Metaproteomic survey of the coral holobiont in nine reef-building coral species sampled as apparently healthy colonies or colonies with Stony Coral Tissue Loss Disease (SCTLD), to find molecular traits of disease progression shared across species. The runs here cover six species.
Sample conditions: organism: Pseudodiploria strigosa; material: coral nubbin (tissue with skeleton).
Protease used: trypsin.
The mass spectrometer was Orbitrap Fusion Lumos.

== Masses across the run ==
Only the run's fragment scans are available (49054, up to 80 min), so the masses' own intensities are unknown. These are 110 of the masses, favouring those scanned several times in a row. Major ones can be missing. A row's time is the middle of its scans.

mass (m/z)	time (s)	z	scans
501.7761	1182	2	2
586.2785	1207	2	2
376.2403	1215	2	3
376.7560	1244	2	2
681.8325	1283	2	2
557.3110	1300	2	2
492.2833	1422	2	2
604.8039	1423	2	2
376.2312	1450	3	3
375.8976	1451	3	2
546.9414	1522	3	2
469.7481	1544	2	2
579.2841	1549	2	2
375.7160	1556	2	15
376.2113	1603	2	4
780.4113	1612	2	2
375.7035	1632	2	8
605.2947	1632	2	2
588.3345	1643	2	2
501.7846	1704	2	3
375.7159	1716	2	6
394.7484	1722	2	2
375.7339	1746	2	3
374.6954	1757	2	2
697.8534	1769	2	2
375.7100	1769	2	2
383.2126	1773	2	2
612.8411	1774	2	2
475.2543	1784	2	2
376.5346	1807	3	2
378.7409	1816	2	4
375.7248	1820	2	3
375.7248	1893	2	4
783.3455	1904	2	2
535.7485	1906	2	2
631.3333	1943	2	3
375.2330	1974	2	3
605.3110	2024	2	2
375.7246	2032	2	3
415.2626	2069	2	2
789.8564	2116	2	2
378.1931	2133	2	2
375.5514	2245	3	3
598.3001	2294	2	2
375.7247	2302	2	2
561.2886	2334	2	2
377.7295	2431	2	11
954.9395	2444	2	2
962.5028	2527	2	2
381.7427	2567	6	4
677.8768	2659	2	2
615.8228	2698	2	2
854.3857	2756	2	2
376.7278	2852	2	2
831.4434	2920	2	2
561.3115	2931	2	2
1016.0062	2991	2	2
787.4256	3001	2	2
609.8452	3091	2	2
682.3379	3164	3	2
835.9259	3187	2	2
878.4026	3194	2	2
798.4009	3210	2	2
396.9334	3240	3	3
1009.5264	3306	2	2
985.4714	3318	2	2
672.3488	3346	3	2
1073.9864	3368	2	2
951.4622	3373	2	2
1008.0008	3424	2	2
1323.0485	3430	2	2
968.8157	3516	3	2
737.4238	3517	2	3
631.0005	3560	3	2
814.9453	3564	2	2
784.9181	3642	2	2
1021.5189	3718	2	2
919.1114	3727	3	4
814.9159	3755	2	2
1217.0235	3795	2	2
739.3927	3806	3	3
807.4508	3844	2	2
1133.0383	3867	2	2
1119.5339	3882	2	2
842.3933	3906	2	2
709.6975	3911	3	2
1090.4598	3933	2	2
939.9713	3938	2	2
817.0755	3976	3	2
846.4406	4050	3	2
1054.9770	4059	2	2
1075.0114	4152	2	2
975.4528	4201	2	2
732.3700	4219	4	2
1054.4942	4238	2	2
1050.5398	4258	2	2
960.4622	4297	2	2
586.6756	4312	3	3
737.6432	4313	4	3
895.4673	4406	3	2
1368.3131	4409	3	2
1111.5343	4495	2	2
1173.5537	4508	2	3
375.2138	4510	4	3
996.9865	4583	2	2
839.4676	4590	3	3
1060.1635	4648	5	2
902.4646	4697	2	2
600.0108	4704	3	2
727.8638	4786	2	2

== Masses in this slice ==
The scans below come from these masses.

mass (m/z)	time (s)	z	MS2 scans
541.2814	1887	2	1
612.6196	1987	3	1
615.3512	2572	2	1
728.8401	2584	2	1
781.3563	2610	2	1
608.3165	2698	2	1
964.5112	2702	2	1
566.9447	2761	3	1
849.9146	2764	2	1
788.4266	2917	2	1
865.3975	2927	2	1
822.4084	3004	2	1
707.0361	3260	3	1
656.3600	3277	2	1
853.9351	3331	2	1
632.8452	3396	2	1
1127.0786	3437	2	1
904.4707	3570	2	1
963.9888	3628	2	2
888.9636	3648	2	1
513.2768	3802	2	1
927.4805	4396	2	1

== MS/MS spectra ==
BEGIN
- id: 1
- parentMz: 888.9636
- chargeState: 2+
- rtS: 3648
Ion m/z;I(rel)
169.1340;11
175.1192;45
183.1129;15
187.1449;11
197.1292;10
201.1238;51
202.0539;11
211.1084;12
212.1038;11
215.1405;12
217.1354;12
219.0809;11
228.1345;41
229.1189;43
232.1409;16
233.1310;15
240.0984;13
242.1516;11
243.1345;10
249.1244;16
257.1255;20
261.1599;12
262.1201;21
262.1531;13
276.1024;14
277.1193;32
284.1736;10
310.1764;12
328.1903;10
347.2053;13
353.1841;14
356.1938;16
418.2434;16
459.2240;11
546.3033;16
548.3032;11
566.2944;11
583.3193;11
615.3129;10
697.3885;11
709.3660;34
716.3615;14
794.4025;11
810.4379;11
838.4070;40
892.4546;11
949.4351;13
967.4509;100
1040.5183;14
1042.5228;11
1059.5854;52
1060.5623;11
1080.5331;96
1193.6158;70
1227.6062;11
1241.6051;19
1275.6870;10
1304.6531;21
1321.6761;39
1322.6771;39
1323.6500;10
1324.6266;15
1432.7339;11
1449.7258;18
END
Peptide call: QVVEQLIEEYQAATR [98%]
Identified fragments: 175.1192 = y1 | 201.1238 = internal-VE-CO | 211.1084 = b2-NH3 | 215.1405 = internal-IE-CO | 228.1345 = b2 | 229.1189 = internal-VE | 242.1516 = internal-QL | 243.1345 = internal-IE | 310.1764 = b3-NH3 | 347.2053 = y3 | 418.2434 = y4 | 546.3033 = y5 | 566.2944 = b5-H2O | 697.3885 = b6 | 709.3660 = y6 | 838.4070 = y7 | 949.4351 = y8-H2O | 967.4509 = y8 | 1080.5331 = y9 | 1193.6158 = y10 | 1304.6531 = y11-NH3 | 1321.6761 = y11 | 1322.6771 = y11 M+1

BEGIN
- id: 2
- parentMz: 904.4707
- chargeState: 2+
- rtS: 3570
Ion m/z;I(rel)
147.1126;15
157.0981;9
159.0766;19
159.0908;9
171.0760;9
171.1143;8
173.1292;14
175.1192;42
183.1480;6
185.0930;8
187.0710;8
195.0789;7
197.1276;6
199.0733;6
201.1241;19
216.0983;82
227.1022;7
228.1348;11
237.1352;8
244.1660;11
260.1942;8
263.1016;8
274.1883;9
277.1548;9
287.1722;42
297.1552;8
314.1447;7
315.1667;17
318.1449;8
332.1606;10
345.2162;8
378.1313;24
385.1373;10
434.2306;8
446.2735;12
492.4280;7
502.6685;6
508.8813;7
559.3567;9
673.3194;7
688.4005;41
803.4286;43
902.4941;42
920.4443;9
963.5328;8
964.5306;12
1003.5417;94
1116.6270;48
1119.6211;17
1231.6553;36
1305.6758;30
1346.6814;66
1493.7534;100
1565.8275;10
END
Peptide call: SAGVFDDLTVDEITAVR [90%]
Identified fragments: 157.0981 = internal-GV | 159.0766 = b2 | 171.1143 = internal-AV | 173.1292 = internal-TV-CO | 175.1192 = y1 | 201.1241 = internal-TV | 216.0983 = b3 | 228.1348 = internal-AGV | 263.1016 = internal-FD | 274.1883 = y2 | 287.1722 = a4 | 297.1552 = b4-H2O | 315.1667 = b4 | 378.1313 = internal-FDD | 446.2735 = y4 | 559.3567 = y5 | 688.4005 = y6 | 803.4286 = y7 | 902.4941 = y8 | 1003.5417 = y9 | 1116.6270 = y10 | 1231.6553 = y11 | 1346.6814 = y12 | 1493.7534 = y13

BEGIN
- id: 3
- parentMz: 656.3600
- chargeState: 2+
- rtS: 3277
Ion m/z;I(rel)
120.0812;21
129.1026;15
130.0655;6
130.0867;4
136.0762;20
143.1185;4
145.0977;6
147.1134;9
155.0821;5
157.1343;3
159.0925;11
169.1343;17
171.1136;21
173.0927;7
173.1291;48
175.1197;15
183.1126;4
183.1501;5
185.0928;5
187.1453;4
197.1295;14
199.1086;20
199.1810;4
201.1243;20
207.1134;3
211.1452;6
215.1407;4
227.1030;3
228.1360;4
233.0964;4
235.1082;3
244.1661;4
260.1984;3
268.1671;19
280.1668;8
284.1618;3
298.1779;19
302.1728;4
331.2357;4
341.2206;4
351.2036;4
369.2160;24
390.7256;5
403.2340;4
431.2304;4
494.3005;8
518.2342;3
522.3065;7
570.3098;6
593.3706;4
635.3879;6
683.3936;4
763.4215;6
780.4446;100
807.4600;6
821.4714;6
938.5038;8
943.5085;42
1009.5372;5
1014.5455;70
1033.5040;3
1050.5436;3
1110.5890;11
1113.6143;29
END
Peptide call: TPVAYPIFTFR [99%]
Identified fragments: 120.0812 = immonium F | 136.0762 = immonium Y | 169.1343 = internal-PV-CO | 171.1136 = a2 | 175.1197 = y1 | 183.1501 = internal-PI-CO | 197.1295 = internal-PV | 199.1086 = b2 | 207.1134 = internal-AY-CO | 211.1452 = internal-PI | 235.1082 = internal-AY | 268.1671 = internal-PVA | 280.1668 = b3-H2O | 298.1779 = b3 | 341.2206 = a4 | 351.2036 = b4-H2O | 369.2160 = b4 | 390.7256 = y6^2 | 431.2304 = internal-PVAY | 570.3098 = y4 | 683.3936 = y5 | 763.4215 = y6-NH3 | 780.4446 = y6 | 943.5085 = y7 | 1014.5455 = y8 | 1113.6143 = y9

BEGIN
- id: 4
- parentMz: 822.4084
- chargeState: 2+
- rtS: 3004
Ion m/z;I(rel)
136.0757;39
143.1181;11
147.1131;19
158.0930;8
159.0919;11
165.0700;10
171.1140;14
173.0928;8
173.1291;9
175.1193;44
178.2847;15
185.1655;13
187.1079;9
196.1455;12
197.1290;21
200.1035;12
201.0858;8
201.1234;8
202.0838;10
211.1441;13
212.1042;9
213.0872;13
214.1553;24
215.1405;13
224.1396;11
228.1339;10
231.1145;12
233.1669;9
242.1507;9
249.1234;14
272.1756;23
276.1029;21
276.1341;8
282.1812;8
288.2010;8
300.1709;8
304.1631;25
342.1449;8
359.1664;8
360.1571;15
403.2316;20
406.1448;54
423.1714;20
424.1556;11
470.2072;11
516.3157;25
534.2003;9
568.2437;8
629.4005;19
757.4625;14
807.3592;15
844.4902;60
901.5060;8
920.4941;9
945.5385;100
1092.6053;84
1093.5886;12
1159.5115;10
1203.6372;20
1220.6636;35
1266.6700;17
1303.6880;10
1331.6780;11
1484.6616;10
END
Peptide call: EFM(ox)QFTSQILVER [99%]
Identified fragments: 158.0930 = y1-NH3 | 175.1193 = y1 | 214.1553 = internal-QI-CO | 242.1507 = internal-QI | 249.1234 = a2 | 276.1029 = internal-M(ox)Q | 276.1341 = internal-QF | 304.1631 = y2 | 360.1571 = b3-CH4SO | 403.2316 = y3 | 406.1448 = b3-H2O | 423.1714 = internal-FM(ox)Q | 424.1556 = b3 | 516.3157 = y4 | 534.2003 = b4-H2O | 629.4005 = y5 | 757.4625 = y6 | 844.4902 = y7 | 945.5385 = y8 | 1092.6053 = y9 | 1203.6372 = y10-NH3 | 1220.6636 = y10

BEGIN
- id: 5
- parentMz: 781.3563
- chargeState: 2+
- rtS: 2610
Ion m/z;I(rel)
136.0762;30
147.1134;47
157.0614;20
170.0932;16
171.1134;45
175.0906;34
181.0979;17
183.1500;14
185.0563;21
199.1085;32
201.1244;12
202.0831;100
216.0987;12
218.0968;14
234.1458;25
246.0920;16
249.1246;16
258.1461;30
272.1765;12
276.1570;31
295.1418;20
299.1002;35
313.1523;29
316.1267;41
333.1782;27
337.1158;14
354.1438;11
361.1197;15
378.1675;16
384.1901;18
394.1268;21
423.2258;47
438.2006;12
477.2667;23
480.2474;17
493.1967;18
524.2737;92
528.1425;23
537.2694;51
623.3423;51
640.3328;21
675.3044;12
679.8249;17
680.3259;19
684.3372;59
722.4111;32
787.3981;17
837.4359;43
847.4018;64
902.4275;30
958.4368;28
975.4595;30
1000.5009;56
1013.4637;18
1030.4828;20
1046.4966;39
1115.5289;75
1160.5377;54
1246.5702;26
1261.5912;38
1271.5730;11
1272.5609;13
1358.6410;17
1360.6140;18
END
Peptide call: LGDNM(ox)QDFFGSVSK at M+1 [50%] or another sequence or form [50%]
Identified fragments: 147.1134 = y1 | 171.1134 = b2 | 234.1458 = y2 | 258.1461 = a3 | 477.2667 = y5

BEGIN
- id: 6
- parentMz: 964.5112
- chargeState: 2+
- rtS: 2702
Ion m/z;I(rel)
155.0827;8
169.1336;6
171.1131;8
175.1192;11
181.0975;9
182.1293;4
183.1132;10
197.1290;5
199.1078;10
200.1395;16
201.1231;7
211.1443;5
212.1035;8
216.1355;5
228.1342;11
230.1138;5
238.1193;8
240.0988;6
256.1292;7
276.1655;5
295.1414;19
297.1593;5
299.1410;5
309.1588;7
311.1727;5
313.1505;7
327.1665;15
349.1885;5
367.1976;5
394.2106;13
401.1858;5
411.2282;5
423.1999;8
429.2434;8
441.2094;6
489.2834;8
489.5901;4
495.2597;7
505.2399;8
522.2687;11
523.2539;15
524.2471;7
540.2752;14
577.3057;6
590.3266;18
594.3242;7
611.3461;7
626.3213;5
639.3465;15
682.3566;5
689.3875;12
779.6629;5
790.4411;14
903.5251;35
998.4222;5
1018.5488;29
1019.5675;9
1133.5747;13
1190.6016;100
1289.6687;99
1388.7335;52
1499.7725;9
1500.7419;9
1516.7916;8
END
Peptide call: VGGPTQVVGDDLTVTNVTR [99%]
Identified fragments: 155.0827 = internal-GP | 171.1131 = internal-PT-CO | 175.1192 = y1 | 181.0975 = internal-PT-H2O | 183.1132 = internal-TV-H2O | 199.1078 = internal-PT | 200.1395 = internal-QV-CO | 201.1231 = internal-TV | 212.1035 = internal-GGP | 228.1342 = internal-QV | 230.1138 = internal-TQ | 238.1193 = internal-GPT-H2O | 256.1292 = internal-GPT | 276.1655 = y2 | 311.1727 = b4 | 313.1505 = internal-GGPT | 327.1665 = internal-PTQ | 394.2106 = b5-H2O | 489.2834 = y4 | 522.2687 = b6-H2O | 523.2539 = b6-NH3 | 540.2752 = b6 | 590.3266 = y5 | 611.3461 = a7 | 639.3465 = b7 | 689.3875 = y6 | 790.4411 = y7 | 903.5251 = y8 | 1018.5488 = y9 | 1133.5747 = y10 | 1190.6016 = y11 | 1289.6687 = y12 | 1388.7335 = y13 | 1499.7725 = y14-NH3 | 1516.7916 = y14

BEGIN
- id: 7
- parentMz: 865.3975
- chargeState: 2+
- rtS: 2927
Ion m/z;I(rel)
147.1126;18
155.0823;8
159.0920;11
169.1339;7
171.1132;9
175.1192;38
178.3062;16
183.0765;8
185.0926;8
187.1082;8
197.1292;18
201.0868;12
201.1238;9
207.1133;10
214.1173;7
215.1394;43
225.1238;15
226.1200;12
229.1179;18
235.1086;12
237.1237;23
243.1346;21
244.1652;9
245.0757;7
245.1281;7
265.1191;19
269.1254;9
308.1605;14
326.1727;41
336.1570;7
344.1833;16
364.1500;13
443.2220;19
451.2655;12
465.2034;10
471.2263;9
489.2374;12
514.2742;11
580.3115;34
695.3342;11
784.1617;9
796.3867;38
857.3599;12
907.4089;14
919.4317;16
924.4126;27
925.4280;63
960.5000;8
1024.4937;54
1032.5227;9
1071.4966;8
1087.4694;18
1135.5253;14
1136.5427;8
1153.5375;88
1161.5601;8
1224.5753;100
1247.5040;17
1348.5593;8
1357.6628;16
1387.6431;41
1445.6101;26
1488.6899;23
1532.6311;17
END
Peptide call: DLNYAEVETDEYLR [90%]
Identified fragments: 175.1192 = y1 | 183.0765 = internal-AE-H2O | 201.0868 = internal-AE | 201.1238 = a2 | 207.1133 = internal-YA-CO | 229.1179 = b2 | 235.1086 = internal-YA | 245.0757 = internal-DE | 364.1500 = internal-YAE | 451.2655 = y3 | 580.3115 = y4 | 695.3342 = y5 | 796.3867 = y6 | 907.4089 = y7-H2O | 925.4280 = y7 | 1024.4937 = y8 | 1135.5253 = y9-H2O | 1153.5375 = y9 | 1224.5753 = y10 | 1387.6431 = y11

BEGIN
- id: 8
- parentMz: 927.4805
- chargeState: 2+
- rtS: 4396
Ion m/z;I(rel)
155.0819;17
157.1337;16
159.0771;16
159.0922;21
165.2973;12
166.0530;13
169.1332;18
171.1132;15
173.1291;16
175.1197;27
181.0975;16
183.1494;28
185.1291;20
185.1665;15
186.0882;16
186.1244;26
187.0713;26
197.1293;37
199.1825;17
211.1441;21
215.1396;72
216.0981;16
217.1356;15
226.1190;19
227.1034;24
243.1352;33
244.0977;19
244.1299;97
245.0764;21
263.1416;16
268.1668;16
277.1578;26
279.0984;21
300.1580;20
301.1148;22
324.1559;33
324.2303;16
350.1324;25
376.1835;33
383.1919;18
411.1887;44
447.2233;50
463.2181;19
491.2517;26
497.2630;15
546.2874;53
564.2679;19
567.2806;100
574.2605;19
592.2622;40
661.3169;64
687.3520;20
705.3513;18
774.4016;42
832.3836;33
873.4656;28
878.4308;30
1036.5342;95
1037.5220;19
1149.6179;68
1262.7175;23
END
Peptide call: ELADYIIYVIDVAGGDK [99%]
Identified fragments: 157.1337 = internal-LA-CO | 159.0771 = internal-AD-CO | 171.1132 = internal-VA | 185.1291 = internal-LA | 186.0882 = internal-AGG | 187.0713 = internal-AD | 215.1396 = a2 | 243.1352 = b2 | 244.1299 = y2-H2O | 263.1416 = internal-YV | 277.1578 = internal-YI | 279.0984 = internal-DY | 300.1580 = internal-LAD | 301.1148 = internal-AGGD | 376.1835 = y4 | 411.1887 = b4-H2O | 447.2233 = y5 | 463.2181 = internal-LADY | 491.2517 = internal-YVID | 546.2874 = y6 | 564.2679 = a5 | 592.2622 = b5 | 661.3169 = y7 | 705.3513 = b6 | 774.4016 = y8 | 873.4656 = y9 | 1036.5342 = y10 | 1149.6179 = y11 | 1262.7175 = y12

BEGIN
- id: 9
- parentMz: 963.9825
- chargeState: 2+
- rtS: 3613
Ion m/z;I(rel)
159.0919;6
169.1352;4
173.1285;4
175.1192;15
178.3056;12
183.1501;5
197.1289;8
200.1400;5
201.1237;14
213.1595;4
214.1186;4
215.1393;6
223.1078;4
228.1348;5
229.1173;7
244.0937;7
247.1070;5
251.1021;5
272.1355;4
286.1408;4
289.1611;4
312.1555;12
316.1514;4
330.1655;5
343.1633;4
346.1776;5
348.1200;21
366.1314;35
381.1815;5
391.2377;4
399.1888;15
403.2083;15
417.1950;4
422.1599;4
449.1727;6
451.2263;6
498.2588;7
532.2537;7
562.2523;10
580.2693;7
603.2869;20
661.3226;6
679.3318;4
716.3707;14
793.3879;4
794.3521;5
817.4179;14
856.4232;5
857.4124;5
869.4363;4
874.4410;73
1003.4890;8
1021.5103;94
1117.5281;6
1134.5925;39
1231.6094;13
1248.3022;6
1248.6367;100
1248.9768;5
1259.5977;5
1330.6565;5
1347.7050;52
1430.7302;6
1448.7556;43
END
Peptide call: YSDLTVNLFGTLAENNR [99%]
Identified fragments: 173.1285 = internal-TV-CO | 175.1192 = y1 | 197.1289 = internal-LT-H2O | 200.1400 = internal-NL-CO | 201.1237 = internal-TV | 214.1186 = internal-VN | 215.1393 = internal-LT | 223.1078 = a2 | 228.1348 = internal-NL | 229.1173 = internal-DL | 244.0937 = internal-EN | 251.1021 = b2 | 272.1355 = y2-NH3 | 289.1611 = y2 | 312.1555 = internal-DLT-H2O | 316.1514 = internal-SDL | 330.1655 = internal-DLT | 348.1200 = b3-H2O | 366.1314 = b3 | 403.2083 = y3 | 532.2537 = y4 | 562.2523 = b5-H2O | 580.2693 = b5 | 603.2869 = y5 | 661.3226 = b6-H2O | 679.3318 = b6 | 716.3707 = y6 | 817.4179 = y7 | 856.4232 = y8-H2O | 857.4124 = y8-NH3 | 874.4410 = y8 | 1003.4890 = y9-H2O | 1021.5103 = y9 | 1134.5925 = y10 | 1231.6094 = y11-NH3 | 1248.6367 = y11 | 1347.7050 = y12 | 1430.7302 = y13-H2O | 1448.7556 = y13

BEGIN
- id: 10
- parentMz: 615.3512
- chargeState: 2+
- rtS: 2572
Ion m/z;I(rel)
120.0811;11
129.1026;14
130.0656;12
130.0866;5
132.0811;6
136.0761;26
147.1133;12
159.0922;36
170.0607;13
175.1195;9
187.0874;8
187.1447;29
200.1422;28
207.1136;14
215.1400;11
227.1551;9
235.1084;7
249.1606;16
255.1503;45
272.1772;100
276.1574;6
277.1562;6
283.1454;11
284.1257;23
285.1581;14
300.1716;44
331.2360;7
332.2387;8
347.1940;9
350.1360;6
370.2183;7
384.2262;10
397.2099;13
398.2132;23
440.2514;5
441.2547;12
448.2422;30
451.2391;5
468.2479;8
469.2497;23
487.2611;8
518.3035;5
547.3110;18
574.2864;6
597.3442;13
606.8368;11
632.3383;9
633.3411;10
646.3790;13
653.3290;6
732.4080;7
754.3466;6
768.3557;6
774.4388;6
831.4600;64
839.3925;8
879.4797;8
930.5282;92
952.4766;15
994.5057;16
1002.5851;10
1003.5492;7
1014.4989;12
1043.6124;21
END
Peptide call: WLVGQVVTAEK [99%]
Identified fragments: 129.1026 = y1-H2O | 130.0866 = y1-NH3 | 147.1133 = y1 | 159.0922 = immonium W | 272.1772 = a2 | 276.1574 = y2 | 285.1581 = internal-VGQ | 300.1716 = b2 | 347.1940 = y3 | 384.2262 = internal-VGQV | 448.2422 = y4 | 547.3110 = y5 | 606.8368 = parent-NH3^2 | 646.3790 = y6 | 774.4388 = y7 | 831.4600 = y8 | 930.5282 = y9 | 1043.6124 = y10

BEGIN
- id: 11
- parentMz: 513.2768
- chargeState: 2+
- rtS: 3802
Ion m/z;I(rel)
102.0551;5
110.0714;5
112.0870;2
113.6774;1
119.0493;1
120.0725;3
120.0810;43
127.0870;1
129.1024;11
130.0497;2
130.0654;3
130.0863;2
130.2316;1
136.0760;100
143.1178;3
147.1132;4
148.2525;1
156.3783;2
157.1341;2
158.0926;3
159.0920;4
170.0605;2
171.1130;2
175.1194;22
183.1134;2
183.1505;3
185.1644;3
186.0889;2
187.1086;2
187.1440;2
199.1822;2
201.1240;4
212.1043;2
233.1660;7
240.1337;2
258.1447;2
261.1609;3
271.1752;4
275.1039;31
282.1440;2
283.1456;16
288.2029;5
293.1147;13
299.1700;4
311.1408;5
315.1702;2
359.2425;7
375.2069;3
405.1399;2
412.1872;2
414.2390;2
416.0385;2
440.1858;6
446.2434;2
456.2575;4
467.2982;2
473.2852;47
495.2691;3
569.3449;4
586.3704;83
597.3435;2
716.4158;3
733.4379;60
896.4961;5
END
Peptide call: EYFVQAIR [98%]
Identified fragments: 102.0551 = a1 | 112.0870 = immonium R-NH3 | 120.0810 = immonium F | 136.0760 = immonium Y | 158.0926 = y1-NH3 | 175.1194 = y1 | 271.1752 = y2-NH3 | 275.1039 = b2-H2O | 283.1456 = internal-YF-CO | 288.2029 = y2 | 293.1147 = b2 | 299.1700 = internal-VQA | 311.1408 = internal-YF | 359.2425 = y3 | 375.2069 = internal-FVQ | 412.1872 = a3 | 440.1858 = b3 | 446.2434 = internal-FVQA | 569.3449 = y5-NH3 | 586.3704 = y5 | 716.4158 = y6-NH3 | 733.4379 = y6 | 896.4961 = y7

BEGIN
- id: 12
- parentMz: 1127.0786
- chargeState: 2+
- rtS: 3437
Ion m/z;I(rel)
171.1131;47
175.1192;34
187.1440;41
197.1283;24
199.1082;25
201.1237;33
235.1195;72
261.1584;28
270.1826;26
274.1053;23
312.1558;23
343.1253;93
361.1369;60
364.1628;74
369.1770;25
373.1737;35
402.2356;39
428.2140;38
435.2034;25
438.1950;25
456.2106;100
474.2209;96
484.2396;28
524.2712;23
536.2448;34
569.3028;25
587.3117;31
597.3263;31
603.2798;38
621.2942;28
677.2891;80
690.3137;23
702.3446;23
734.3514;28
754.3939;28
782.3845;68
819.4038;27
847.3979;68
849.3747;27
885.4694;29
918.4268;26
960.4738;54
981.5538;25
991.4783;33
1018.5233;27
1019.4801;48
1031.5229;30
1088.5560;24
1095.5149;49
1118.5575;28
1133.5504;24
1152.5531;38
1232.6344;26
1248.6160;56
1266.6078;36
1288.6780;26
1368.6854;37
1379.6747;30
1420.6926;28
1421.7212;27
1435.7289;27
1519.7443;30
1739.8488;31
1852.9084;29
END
Peptide call: ISGDTIFVTAPHEPTDGIIGVN [90%]
Identified fragments: 201.1237 = b2 | 270.1826 = internal-IGV | 274.1053 = internal-GDT | 361.1369 = internal-SGDT | 364.1628 = internal-PHE | 373.1737 = b4 | 402.2356 = y4 | 456.2106 = b5-H2O | 474.2209 = b5 | 484.2396 = internal-PTDGI | 569.3028 = b6-H2O | 587.3117 = b6 | 597.3263 = internal-PTDGII | 677.2891 = internal-PHEPTD | 702.3446 = y14-NH3^2 | 885.4694 = y9 | 1118.5575 = parent-NH3^2 | 1133.5504 = y11-H2O | 1248.6160 = y12 | 1368.6854 = b13 | 1420.6926 = y14

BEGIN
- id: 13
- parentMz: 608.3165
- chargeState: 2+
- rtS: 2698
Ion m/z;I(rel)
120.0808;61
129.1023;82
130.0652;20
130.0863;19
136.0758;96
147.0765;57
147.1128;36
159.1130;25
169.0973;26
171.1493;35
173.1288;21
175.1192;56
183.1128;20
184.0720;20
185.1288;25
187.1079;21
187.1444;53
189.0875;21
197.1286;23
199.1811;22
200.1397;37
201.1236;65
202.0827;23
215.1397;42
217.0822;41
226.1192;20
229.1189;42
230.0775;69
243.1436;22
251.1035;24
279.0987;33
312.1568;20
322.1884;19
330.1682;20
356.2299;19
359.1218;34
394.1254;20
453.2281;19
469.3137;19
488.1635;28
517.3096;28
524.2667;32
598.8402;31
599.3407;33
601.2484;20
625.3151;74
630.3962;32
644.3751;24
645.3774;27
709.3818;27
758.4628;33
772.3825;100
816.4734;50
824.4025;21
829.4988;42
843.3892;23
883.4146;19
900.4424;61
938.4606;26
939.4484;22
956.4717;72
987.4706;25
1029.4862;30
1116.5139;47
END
Peptide call: NDEELNKLLAG [99%]
Identified fragments: 147.0765 = y2 | 202.0827 = a2 | 230.0775 = b2 | 359.1218 = b3 | 488.1635 = b4 | 601.2484 = b5 | 843.3892 = b7 | 938.4606 = b8-H2O | 939.4484 = b8-NH3 | 956.4717 = b8

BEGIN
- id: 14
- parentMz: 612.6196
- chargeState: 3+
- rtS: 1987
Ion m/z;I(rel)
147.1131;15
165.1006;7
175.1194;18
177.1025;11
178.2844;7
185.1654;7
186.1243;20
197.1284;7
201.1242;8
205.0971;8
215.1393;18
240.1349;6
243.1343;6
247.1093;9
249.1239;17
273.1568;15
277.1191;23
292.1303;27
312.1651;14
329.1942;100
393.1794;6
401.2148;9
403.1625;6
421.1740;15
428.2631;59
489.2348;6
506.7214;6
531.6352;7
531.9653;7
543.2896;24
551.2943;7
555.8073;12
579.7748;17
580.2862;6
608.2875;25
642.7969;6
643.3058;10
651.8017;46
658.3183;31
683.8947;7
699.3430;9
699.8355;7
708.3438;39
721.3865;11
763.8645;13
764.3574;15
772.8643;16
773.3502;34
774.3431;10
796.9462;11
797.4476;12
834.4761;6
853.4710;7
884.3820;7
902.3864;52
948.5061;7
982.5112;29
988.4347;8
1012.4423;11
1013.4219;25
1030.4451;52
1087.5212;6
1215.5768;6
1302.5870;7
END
Peptide call: SGFELSGKQEDDDVPGR [99%]
Identified fragments: 165.1006 = y3^2 | 175.1194 = y1 | 177.1025 = internal-GF-CO | 186.1243 = internal-GK | 197.1284 = internal-VP | 201.1242 = internal-LS | 205.0971 = internal-GF | 215.1393 = internal-EL-CO | 243.1343 = internal-EL | 249.1239 = internal-FE-CO | 273.1568 = internal-SGK | 277.1191 = internal-FE | 292.1303 = b3 | 312.1651 = y3-NH3 | 329.1942 = y3 | 393.1794 = a4 | 401.2148 = internal-SGKQ | 403.1625 = b4-H2O | 421.1740 = b4 | 428.2631 = y4 | 506.7214 = y9-H2O^2 | 543.2896 = y5 | 579.7748 = y10^2 | 608.2875 = y11^2 | 642.7969 = y12-H2O^2 | 651.8017 = y12^2 | 658.3183 = y6 | 699.3430 = y13-H2O^2 | 699.8355 = y13-NH3^2 | 708.3438 = y13^2 | 763.8645 = y14-H2O^2 | 764.3574 = y14-NH3^2 | 772.8643 = y14^2 | 773.3502 = y7 | 884.3820 = y8-H2O | 902.3864 = y8 | 1012.4423 = y9-H2O | 1013.4219 = y9-NH3 | 1030.4451 = y9 | 1302.5870 = y12

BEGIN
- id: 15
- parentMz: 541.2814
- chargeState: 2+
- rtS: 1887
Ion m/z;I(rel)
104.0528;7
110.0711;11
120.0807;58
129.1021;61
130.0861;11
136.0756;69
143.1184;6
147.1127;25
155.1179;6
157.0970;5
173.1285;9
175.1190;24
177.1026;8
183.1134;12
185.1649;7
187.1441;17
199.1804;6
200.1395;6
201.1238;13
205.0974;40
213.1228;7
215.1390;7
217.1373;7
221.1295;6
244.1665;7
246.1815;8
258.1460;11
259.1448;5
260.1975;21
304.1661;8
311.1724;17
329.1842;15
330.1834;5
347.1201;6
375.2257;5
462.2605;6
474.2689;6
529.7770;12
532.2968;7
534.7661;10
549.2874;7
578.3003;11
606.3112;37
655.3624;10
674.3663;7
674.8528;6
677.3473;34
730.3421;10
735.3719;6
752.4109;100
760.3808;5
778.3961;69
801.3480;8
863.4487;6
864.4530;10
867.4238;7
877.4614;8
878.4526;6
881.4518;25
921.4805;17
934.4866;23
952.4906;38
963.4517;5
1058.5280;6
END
Peptide call: FGVTAGSSDLK [99%]
Identified fragments: 120.0807 = immonium F | 129.1021 = y1-H2O | 130.0861 = y1-NH3 | 147.1127 = y1 | 177.1026 = a2 | 205.0974 = b2 | 258.1460 = internal-GVT | 260.1975 = y2 | 304.1661 = b3 | 329.1842 = internal-GVTA | 347.1201 = internal-GSSD | 375.2257 = y3 | 462.2605 = y4 | 549.2874 = y5 | 606.3112 = y6 | 677.3473 = y7 | 760.3808 = y8-H2O | 778.3961 = y8 | 877.4614 = y9 | 934.4866 = y10

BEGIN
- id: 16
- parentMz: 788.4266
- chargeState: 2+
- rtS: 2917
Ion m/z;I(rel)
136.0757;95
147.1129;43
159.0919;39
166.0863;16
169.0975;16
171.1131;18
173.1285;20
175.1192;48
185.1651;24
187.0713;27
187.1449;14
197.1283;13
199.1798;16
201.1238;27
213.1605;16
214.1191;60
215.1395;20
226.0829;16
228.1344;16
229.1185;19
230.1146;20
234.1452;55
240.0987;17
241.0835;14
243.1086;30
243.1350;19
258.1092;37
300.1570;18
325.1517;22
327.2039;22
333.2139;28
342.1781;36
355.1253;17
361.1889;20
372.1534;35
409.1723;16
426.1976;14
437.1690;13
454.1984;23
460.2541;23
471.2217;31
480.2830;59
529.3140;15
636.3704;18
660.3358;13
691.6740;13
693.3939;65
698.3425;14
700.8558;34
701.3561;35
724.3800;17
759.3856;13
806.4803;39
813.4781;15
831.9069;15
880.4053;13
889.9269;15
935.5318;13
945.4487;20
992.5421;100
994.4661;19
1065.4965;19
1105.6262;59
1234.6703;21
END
Peptide call: VNQELGEIGGVFVSK [99%]
Identified fragments: 147.1129 = y1 | 214.1191 = b2 | 228.1344 = internal-IGG | 234.1452 = y2 | 300.1570 = internal-ELG | 325.1517 = b3-NH3 | 327.2039 = internal-IGGV | 333.2139 = y3 | 342.1781 = b3 | 361.1889 = internal-GGVF | 372.1534 = internal-NQE | 454.1984 = b4-NH3 | 471.2217 = b4 | 480.2830 = y4 | 636.3704 = y6 | 693.3939 = y7 | 806.4803 = y8 | 992.5421 = y10 | 1105.6262 = y11 | 1234.6703 = y12

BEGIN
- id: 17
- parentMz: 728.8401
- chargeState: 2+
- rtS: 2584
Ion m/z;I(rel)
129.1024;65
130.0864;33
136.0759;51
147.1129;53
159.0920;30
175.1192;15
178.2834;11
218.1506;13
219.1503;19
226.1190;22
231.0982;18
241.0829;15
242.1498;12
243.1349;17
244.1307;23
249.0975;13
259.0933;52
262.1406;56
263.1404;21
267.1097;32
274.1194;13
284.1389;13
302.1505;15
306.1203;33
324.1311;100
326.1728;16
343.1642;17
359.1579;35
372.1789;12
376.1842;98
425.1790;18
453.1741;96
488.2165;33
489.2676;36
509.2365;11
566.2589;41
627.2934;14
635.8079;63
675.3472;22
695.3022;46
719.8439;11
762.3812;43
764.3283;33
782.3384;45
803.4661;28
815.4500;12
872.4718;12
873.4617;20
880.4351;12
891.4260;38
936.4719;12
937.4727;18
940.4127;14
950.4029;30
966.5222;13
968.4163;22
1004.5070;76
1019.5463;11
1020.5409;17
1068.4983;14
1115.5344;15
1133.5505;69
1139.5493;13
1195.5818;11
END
Peptide call: DAHELESWINDK [99%]
Identified fragments: 129.1024 = y1-H2O | 130.0864 = y1-NH3 | 147.1129 = y1 | 159.0920 = immonium W | 243.1349 = internal-EL | 244.1307 = y2-H2O | 249.0975 = internal-HE-H2O | 262.1406 = y2 | 267.1097 = internal-HE | 274.1194 = internal-SW | 306.1203 = b3-H2O | 324.1311 = b3 | 343.1642 = internal-IND | 359.1579 = y3-NH3 | 372.1789 = internal-ELE | 376.1842 = y3 | 425.1790 = a4 | 453.1741 = b4 | 489.2676 = y4 | 509.2365 = internal-HELE | 566.2589 = b5 | 627.2934 = y10-NH3^2 | 635.8079 = y10^2 | 675.3472 = y5 | 695.3022 = b6 | 762.3812 = y6 | 764.3283 = b7-H2O | 782.3384 = b7 | 891.4260 = y7 | 940.4127 = a8 | 950.4029 = b8-H2O | 968.4163 = b8 | 1004.5070 = y8 | 1115.5344 = y9-H2O | 1133.5505 = y9

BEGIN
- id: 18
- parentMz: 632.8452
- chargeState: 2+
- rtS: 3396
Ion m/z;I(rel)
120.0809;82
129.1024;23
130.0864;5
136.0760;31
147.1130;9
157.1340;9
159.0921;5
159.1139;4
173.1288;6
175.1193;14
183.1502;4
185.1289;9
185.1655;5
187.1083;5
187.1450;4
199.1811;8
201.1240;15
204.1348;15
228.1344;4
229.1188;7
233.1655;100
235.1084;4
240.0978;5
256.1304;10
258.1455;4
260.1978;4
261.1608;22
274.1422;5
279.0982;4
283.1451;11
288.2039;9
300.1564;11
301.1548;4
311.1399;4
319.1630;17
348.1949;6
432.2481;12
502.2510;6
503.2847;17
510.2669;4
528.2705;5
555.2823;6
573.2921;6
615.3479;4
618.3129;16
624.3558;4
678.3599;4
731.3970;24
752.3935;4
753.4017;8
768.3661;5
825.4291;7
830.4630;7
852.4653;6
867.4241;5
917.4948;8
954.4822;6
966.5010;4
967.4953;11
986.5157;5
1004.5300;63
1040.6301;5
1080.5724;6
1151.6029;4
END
Peptide call: FVTSVLDALN(deam)GK [99%]
Identified fragments: 120.0809 = immonium F | 129.1024 = y1-H2O | 130.0864 = y1-NH3 | 147.1130 = y1 | 187.1083 = y2-NH3 | 204.1348 = y2 | 300.1564 = internal-LDA | 301.1548 = y3-H2O | 319.1630 = y3 | 348.1949 = b3 | 432.2481 = y4 | 503.2847 = y5 | 618.3129 = y6 | 731.3970 = y7 | 830.4630 = y8 | 917.4948 = y9

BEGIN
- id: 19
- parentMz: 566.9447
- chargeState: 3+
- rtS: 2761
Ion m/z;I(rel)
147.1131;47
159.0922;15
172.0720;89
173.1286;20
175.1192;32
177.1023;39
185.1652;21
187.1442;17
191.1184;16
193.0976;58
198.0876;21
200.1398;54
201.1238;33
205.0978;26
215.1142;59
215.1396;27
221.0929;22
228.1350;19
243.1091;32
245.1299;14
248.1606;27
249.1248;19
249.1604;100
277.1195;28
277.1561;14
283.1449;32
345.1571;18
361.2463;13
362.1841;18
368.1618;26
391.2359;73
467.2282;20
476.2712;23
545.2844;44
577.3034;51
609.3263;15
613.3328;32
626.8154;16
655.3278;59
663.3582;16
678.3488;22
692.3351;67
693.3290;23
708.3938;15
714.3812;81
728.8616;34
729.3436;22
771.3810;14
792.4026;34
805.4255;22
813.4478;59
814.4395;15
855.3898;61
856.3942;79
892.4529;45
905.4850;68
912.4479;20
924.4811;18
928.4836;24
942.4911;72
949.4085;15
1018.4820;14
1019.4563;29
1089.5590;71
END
Peptide call: no confident match

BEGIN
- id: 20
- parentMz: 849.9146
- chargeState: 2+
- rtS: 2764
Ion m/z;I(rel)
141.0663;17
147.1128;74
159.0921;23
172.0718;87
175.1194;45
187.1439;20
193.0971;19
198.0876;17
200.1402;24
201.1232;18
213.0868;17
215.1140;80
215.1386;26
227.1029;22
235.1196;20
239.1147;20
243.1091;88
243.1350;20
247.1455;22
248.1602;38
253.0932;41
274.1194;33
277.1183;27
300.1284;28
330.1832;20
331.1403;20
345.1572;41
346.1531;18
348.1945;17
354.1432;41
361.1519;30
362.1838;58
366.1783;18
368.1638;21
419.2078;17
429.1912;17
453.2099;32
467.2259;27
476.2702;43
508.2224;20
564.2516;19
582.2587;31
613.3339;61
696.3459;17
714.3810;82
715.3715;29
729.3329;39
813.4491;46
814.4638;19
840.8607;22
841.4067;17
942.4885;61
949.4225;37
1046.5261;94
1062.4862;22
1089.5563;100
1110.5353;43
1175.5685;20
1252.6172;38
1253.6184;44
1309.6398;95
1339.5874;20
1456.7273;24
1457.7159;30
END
Peptide call: no peptide assigned

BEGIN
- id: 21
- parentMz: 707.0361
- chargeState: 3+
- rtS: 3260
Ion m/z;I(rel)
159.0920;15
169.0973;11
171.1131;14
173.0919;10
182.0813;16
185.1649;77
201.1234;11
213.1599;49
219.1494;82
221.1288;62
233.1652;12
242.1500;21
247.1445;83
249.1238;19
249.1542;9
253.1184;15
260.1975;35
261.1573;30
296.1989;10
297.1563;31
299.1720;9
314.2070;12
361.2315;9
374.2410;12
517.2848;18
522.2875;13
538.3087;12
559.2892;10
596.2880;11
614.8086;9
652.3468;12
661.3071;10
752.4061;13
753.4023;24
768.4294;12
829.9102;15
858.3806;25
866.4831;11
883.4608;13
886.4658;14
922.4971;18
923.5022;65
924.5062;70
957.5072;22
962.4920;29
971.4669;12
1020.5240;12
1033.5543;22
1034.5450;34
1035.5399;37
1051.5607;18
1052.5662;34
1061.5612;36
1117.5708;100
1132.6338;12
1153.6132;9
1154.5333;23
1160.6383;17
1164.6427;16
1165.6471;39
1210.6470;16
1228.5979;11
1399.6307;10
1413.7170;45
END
Peptide call: LVTFGSTPAQPHDFVFDLK [99%]
Identified fragments: 185.1649 = a2 | 213.1599 = b2 | 260.1975 = y2 | 296.1989 = b3-H2O | 297.1563 = internal-PAQ | 314.2070 = b3 | 522.2875 = y4 | 559.2892 = y9^2 | 614.8086 = y10-NH3^2 | 768.4294 = y6 | 829.9102 = y15^2 | 883.4608 = y7 | 1020.5240 = y8 | 1117.5708 = y9 | 1228.5979 = y10-NH3 | 1413.7170 = y12

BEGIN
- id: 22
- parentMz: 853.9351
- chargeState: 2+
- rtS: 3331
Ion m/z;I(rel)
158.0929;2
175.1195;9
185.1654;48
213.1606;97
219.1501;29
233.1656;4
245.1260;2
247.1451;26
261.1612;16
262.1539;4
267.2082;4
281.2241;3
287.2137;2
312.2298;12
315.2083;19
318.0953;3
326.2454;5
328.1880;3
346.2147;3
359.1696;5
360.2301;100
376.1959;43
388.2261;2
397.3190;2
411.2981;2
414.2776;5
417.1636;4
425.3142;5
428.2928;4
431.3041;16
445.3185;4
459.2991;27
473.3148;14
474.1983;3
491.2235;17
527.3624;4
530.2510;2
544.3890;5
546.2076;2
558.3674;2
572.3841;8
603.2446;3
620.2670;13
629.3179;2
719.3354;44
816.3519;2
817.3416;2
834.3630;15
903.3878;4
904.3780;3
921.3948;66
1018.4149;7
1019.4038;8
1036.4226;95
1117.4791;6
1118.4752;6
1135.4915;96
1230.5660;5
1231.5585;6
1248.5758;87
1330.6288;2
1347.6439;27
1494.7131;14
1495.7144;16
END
Peptide call: VLFVLVDSDVEDNSR [99%]
Identified fragments: 158.0929 = y1-NH3 | 175.1195 = y1 | 185.1654 = a2 | 213.1606 = b2 | 219.1501 = internal-FV-CO | 233.1656 = internal-LF-CO | 245.1260 = y2-NH3 | 247.1451 = internal-FV | 261.1612 = internal-LF | 262.1539 = y2 | 312.2298 = internal-VLV | 318.0953 = internal-DSD | 328.1880 = internal-LVD | 359.1696 = y3-NH3 | 360.2301 = b3 | 376.1959 = y3 | 417.1636 = internal-VDSD | 431.3041 = a4 | 459.2991 = b4 | 473.3148 = internal-LFVL | 474.1983 = y4-NH3 | 491.2235 = y4 | 544.3890 = a5 | 572.3841 = b5 | 603.2446 = y5-NH3 | 620.2670 = y5 | 719.3354 = y6 | 816.3519 = y7-H2O | 817.3416 = y7-NH3 | 834.3630 = y7 | 903.3878 = y8-H2O | 921.3948 = y8 | 1018.4149 = y9-H2O | 1019.4038 = y9-NH3 | 1036.4226 = y9 | 1117.4791 = y10-H2O | 1118.4752 = y10-NH3 | 1135.4915 = y10 | 1230.5660 = y11-H2O | 1231.5585 = y11-NH3 | 1248.5758 = y11 | 1330.6288 = y12-NH3 | 1347.6439 = y12 | 1494.7131 = y13 | 1495.7144 = y13 M+1

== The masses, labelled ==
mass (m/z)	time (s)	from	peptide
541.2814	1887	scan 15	FGVTAGSSDLK
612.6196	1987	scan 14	SGFELSGKQEDDDVPGR
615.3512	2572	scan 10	WLVGQVVTAEK
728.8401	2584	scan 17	DAHELESWINDK
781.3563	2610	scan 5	LGDNM(ox)QDFFGSVSK at M+1 (only a guess)
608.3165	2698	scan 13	NDEELNKLLAG
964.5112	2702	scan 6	VGGPTQVVGDDLTVTNVTR
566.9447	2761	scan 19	not assigned
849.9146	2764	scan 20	not assigned
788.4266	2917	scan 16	VNQELGEIGGVFVSK
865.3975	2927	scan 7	DLNYAEVETDEYLR
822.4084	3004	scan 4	EFM(ox)QFTSQILVER
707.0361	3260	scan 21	LVTFGSTPAQPHDFVFDLK
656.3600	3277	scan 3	TPVAYPIFTFR
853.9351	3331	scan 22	VLFVLVDSDVEDNSR
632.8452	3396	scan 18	FVTSVLDALN(deam)GK
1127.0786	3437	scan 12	ISGDTIFVTAPHEPTDGIIGVN
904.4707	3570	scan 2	SAGVFDDLTVDEITAVR
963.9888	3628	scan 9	YSDLTVNLFGTLAENNR
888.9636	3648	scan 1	QVVEQLIEEYQAATR
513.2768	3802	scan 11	EYFVQAIR
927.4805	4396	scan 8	ELADYIIYVIDVAGGDK